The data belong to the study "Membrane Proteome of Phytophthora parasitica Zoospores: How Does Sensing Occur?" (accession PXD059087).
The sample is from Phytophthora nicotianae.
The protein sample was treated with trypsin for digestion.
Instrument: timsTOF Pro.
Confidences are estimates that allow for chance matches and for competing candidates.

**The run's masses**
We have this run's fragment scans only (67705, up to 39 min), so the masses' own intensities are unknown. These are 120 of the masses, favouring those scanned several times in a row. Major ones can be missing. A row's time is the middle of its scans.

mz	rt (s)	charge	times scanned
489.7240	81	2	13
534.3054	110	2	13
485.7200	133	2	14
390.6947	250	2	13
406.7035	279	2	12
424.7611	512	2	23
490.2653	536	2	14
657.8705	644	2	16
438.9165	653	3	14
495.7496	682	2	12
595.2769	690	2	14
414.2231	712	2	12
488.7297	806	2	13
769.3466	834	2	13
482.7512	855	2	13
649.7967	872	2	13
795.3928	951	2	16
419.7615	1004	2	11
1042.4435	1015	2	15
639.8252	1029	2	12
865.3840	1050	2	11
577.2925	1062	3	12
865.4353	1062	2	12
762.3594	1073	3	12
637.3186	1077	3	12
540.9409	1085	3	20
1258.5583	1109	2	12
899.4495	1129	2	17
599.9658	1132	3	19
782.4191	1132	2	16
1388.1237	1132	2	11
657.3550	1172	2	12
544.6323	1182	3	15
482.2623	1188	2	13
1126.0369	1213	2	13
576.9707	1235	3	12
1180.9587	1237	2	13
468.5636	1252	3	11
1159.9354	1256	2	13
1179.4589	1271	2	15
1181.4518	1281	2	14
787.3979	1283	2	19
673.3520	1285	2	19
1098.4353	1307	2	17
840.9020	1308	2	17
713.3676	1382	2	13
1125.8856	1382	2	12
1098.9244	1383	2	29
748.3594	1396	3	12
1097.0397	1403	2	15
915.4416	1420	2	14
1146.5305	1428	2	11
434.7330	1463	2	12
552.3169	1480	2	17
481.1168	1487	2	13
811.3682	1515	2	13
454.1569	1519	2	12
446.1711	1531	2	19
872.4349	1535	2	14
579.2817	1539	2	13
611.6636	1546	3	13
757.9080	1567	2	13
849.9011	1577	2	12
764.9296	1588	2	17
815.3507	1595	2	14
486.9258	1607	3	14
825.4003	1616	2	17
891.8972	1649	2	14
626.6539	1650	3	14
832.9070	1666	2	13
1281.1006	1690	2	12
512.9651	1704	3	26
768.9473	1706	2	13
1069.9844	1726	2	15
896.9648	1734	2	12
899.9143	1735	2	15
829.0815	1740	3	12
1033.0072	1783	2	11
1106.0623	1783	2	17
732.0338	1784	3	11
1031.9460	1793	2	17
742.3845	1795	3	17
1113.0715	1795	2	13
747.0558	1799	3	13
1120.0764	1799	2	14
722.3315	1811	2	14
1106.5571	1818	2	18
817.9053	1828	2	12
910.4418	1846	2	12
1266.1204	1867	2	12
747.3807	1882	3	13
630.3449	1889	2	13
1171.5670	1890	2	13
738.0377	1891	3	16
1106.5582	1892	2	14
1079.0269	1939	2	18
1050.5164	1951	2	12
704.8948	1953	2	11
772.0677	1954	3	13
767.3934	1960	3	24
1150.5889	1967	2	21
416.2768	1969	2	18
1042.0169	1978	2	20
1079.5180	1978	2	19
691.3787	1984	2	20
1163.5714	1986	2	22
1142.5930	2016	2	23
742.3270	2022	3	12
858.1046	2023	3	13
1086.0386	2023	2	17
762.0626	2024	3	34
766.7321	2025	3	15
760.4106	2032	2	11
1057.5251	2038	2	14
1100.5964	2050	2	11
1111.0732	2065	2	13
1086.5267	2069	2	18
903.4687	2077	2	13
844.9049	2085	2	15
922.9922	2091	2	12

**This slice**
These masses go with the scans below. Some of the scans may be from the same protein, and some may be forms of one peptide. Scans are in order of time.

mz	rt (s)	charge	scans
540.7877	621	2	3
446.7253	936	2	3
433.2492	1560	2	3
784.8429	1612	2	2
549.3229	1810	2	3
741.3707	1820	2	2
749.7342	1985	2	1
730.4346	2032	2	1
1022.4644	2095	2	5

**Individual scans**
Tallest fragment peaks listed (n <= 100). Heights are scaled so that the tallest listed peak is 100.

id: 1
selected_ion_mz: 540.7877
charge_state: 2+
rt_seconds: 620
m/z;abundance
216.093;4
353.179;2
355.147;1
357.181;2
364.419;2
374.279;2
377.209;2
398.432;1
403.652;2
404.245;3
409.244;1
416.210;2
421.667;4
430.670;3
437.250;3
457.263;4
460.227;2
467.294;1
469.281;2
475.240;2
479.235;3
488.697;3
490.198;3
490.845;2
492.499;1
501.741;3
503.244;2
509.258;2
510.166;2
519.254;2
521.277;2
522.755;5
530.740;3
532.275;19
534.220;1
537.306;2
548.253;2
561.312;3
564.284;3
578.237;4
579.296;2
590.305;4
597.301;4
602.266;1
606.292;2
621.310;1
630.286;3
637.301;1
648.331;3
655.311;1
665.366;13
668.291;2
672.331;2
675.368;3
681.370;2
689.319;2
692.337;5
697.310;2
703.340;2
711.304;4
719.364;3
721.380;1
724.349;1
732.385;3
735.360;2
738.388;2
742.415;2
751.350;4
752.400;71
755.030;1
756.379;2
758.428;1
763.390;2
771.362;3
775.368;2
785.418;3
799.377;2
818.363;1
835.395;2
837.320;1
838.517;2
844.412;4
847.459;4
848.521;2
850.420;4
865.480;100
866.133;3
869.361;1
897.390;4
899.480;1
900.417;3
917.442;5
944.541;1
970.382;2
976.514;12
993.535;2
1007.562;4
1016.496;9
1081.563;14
Interpretation: SQLSQQYVK
Confidence in the match: very high, 99%
Source protein: Uncharacterized protein (L916_13229, W2IKD8)
Fragment annotation: y3 = 409.244; y4 = 537.306; y5 = 665.366; y6 = 752.400; y7 = 865.480; y8 = 993.535; b4 = 416.210; b6 = 672.331; b7 = 835.395; y5-NH3 = 648.331; y6-NH3 = 735.360; y7-H2O = 847.459; y8-NH3 = 976.514; b6-NH3 = 655.311; b7-NH3 = 818.363; b8-NH3 = 917.442; prec-NH3(2+) = 532.275; int QQYV = 519.254

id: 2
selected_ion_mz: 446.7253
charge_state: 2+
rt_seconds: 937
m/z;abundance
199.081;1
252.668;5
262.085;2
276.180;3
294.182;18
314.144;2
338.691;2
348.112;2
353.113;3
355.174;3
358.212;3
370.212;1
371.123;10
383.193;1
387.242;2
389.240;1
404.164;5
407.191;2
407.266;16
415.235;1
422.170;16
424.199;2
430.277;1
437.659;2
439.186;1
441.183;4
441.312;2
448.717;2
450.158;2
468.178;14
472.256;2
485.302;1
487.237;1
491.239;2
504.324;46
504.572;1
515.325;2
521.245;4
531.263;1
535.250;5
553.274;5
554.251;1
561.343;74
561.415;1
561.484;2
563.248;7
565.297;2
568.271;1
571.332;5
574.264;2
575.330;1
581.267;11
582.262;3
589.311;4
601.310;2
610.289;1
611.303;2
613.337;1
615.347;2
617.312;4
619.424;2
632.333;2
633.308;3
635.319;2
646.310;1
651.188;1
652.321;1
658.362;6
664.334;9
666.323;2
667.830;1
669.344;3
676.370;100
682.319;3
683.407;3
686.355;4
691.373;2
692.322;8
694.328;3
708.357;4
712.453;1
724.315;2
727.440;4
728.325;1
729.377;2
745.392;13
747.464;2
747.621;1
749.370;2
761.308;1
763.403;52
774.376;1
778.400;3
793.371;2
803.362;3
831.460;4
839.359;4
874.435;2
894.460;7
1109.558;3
Interpretation: ESDGPLFK
Confidence in the match: very high, 99%
Source protein: Uncharacterized protein (L914_06751, W2J7H9)
Fragment annotation: y2 = 294.182; y3 = 407.266; y4 = 504.324; y4(2+) = 252.668; y5 = 561.343; y6 = 676.370; y6(2+) = 338.691; y7 = 763.403; y6-H2O = 658.362; y7-H2O = 745.392; b4-H2O = 371.123; b5-H2O = 468.178; b6-H2O = 581.267; b7-H2O = 728.325; int PLF = 358.212; int DGPL = 383.193; int GPLF = 415.235

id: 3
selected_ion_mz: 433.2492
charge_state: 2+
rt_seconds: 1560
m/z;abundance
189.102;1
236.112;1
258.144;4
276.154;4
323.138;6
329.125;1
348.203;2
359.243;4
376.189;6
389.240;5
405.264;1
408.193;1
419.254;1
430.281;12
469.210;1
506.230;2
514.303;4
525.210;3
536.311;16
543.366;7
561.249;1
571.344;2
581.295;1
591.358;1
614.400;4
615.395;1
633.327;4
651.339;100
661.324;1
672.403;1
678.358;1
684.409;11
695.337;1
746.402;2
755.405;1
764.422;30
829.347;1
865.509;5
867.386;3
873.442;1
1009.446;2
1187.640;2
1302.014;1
Interpretation: unassigned

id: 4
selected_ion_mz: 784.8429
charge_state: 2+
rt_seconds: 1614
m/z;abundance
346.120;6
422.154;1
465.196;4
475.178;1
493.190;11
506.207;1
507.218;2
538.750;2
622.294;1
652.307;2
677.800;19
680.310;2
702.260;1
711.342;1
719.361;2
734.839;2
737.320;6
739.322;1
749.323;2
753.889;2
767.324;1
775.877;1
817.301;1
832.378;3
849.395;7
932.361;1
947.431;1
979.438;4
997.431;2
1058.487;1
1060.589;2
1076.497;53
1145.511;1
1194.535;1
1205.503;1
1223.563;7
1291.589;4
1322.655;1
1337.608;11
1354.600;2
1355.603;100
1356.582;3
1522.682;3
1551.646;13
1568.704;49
Interpretation: AC(cam)NFPEIDC(cam)SDIK
Confidence in the match: very high, 99%
Source protein: Glucose-6-phosphate 1-epimerase (AM588_10007582, A0A0W8DDR4)
Fragment annotation: y5 = 622.294; y6 = 737.320; y8 = 979.438; y9 = 1076.497; y9(2+) = 538.750; y10 = 1223.563; y11 = 1337.608; y12(2+) = 749.323; b3 = 346.120; b4 = 493.190; b7 = 832.378; y9-H2O = 1058.487; b4-H2O = 475.178; b6-NH3 = 702.260; a4 = 465.196; int C(cam)NF = 422.154

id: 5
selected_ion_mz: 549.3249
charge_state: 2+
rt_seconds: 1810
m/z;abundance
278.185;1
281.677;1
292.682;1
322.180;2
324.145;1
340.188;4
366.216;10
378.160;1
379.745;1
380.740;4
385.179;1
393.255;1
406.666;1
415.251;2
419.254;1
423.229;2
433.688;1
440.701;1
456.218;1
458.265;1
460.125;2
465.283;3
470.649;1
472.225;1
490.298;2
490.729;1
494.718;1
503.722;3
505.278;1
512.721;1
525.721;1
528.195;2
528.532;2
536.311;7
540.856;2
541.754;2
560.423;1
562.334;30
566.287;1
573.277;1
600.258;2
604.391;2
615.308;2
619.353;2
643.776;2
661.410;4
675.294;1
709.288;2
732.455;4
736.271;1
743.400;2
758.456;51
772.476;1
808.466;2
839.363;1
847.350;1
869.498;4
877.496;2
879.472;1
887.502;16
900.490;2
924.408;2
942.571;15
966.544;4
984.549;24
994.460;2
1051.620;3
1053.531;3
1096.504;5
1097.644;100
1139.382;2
Interpretation: LPEPVPVPLH
Confidence in the match: very high, 99%
Source protein: Glucose-6-phosphate 1-epimerase (AM588_10007582, A0A0W8DDR4)
Fragment annotation: y3 = 366.216; y4 = 465.283; y5 = 562.334; y6 = 661.410; y7 = 758.456; y8 = 887.502; y9 = 984.549; b3 = 340.188; b5 = 536.311; b9 = 942.571; y8-H2O = 869.498; y9-H2O = 966.544; b3-H2O = 322.180; prec = 1097.644

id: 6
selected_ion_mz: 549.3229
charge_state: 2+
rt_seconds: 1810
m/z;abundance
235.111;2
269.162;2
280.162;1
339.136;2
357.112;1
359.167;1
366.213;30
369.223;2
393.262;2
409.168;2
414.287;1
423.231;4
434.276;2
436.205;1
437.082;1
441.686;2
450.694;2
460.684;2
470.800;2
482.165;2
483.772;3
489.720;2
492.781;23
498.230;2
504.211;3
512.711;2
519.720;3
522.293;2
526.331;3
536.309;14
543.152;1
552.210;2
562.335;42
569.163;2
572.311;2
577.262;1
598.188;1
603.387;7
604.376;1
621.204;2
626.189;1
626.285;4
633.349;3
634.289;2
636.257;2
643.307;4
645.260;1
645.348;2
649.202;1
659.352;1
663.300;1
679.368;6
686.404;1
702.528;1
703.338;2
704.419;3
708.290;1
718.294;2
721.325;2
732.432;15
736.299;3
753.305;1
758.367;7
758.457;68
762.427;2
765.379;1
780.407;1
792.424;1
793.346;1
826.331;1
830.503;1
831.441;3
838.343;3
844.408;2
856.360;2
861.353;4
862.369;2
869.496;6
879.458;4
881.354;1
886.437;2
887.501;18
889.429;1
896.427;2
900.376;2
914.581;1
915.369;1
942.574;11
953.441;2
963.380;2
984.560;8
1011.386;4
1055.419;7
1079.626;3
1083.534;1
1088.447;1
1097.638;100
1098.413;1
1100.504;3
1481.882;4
Same precursor as scan 5 and at about the same time. The peaks in common include that scan's b5, b9, y3, y5, y7, y8 and y9.
Interpretation: LPEPVPVPLH
Confidence in the match: very high, 99%
Source protein: Glucose-6-phosphate 1-epimerase (AM588_10007582, A0A0W8DDR4)
Fragment annotation: y2 = 269.162; y3 = 366.213; y5 = 562.335; y7 = 758.457; y8 = 887.501; y9 = 984.560; y9(2+) = 492.781; b5 = 536.309; b7 = 732.432; b9 = 942.574; y8-H2O = 869.496; y9-H2O(2+) = 483.772; prec = 1097.638; int PVPVPL = 603.387

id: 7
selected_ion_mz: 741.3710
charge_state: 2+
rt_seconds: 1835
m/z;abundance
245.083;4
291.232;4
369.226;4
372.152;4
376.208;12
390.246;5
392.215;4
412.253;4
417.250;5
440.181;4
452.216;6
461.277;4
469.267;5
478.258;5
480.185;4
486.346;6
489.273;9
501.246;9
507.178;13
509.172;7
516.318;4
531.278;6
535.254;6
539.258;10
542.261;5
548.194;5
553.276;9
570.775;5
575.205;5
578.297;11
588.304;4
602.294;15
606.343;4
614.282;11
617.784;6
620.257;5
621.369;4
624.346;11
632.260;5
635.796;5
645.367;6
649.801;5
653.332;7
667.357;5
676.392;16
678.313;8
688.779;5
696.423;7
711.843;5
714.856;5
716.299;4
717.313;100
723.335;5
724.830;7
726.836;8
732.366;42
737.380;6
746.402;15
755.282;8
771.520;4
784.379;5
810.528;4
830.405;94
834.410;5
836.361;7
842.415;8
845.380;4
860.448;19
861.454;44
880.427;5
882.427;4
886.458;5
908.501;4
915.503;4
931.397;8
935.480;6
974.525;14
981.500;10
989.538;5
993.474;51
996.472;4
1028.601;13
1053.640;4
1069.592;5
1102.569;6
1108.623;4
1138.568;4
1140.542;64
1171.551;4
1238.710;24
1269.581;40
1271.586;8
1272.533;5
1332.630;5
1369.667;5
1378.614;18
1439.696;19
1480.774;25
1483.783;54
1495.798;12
Interpretation: LVEFYLDTDNPR
Confidence in the match: very high, 99%
Source protein: KIF-binding protein (L914_14699, W2MUE3)
Fragment annotation: y4 = 501.246; y5 = 602.294; y6 = 717.313; y7 = 830.405; y8 = 993.474; y9 = 1140.542; y9(2+) = 570.775; y10 = 1269.581; b4 = 489.273; b8 = 981.500; a4 = 461.277; prec-H2O(2+) = 732.366; int VEFY = 539.258

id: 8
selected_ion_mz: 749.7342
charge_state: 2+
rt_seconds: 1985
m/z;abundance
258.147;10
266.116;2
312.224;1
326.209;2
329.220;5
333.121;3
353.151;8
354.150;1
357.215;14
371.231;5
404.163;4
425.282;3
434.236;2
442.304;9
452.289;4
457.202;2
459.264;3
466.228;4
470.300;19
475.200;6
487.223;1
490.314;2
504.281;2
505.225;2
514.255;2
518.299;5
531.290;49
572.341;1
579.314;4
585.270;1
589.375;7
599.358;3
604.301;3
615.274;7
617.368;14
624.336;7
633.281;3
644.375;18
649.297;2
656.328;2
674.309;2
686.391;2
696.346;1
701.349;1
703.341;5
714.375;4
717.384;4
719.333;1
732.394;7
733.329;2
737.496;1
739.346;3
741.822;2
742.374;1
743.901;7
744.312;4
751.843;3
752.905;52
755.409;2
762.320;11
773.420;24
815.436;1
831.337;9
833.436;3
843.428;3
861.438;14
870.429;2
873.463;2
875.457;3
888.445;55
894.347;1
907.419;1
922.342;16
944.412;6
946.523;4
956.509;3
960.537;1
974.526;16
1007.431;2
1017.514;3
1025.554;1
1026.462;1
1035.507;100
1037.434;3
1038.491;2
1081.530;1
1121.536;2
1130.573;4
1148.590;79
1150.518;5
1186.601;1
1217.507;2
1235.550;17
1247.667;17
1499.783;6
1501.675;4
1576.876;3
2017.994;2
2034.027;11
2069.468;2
Interpretation: no confident match

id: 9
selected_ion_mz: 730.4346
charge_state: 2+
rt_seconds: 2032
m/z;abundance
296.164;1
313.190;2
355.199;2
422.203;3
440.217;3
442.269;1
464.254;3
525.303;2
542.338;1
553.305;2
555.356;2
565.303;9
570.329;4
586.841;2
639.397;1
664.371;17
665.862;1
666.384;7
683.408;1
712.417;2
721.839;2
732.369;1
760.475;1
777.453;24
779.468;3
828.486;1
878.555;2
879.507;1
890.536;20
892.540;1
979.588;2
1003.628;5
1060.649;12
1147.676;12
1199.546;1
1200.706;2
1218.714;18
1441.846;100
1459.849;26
Interpretation: QLASGLLLVTGPYK
Confidence in the match: very high, 99%
Source protein: 60S ribosomal protein L6 (AM587_10011660, A0A0W8D5A2)
Fragment annotation: y4 = 464.254; y5 = 565.303; y6 = 664.371; y7 = 777.453; y8 = 890.536; y9 = 1003.628; y10 = 1060.649; y11 = 1147.676; y12 = 1218.714; b3 = 313.190; b6 = 570.329; b7 = 683.408; y12-H2O = 1200.706; b3-NH3 = 296.164; b5-NH3 = 440.217; b6-NH3 = 553.305; b7-NH3 = 666.384; b8-NH3 = 779.468; b10-NH3 = 979.588; int VTGP = 355.199

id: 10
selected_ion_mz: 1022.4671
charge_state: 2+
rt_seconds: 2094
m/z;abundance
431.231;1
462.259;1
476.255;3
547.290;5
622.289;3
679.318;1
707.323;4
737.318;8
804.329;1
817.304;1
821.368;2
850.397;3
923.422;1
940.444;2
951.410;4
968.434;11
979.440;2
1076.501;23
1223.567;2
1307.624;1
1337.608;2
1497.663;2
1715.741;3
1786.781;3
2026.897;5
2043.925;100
Compared with scan 4, this peptide measures about 475.25 Da heavier. The peaks in common include that scan's y5, y6, y8, y9, y10 and y11. Moved by the same mass: scan 4's b3 to 821.368 (b8 here), b4 to 968.434 (b9 here), b7 to 1307.624 (b12 here).
Interpretation: SGLAFAC(cam)NFPEIDC(cam)SDIK
Confidence in the match: very high, 99%
Source protein: Glucose-6-phosphate 1-epimerase (AM588_10007582, A0A0W8DDR4)
Fragment annotation: y4 = 462.259; y5 = 622.289; y6 = 737.318; y7 = 850.397; y8 = 979.440; y9 = 1076.501; y10 = 1223.567; y11 = 1337.608; y12 = 1497.663; y14 = 1715.741; y15 = 1786.781; b5 = 476.255; b6 = 547.290; b7 = 707.323; b8 = 821.368; b9 = 968.434; b12 = 1307.624; b8-NH3 = 804.329; b9-NH3 = 951.410; a9 = 940.444; prec = 2043.925

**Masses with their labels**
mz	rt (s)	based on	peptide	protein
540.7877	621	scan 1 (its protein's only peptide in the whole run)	SQLSQQYVK	Uncharacterized protein (W2IKD8) (rests on one peptide)
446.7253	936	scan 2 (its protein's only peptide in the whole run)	ESDGPLFK	Uncharacterized protein (W2J7H9) (rests on one peptide)
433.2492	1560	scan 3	unknown	-
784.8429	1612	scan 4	AC(cam)NFPEIDC(cam)SDIK	Glucose-6-phosphate 1-epimerase (A0A0W8DDR4)
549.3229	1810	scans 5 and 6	LPEPVPVPLH	Glucose-6-phosphate 1-epimerase (A0A0W8DDR4)
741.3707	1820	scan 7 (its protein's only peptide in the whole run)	LVEFYLDTDNPR	KIF-binding protein (W2MUE3) (rests on one peptide)
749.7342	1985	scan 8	unknown	-
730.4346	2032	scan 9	QLASGLLLVTGPYK	60S ribosomal protein L6 (A0A0W8D5A2)
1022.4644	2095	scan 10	SGLAFAC(cam)NFPEIDC(cam)SDIK	Glucose-6-phosphate 1-epimerase (A0A0W8DDR4)

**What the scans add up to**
- Scans 4, 5, 6 and 10: 3 peptides of Glucose-6-phosphate 1-epimerase (AM588_10007582, A0A0W8DDR4). These scans cover residues 617-634 and 681-690 of its 750 residues.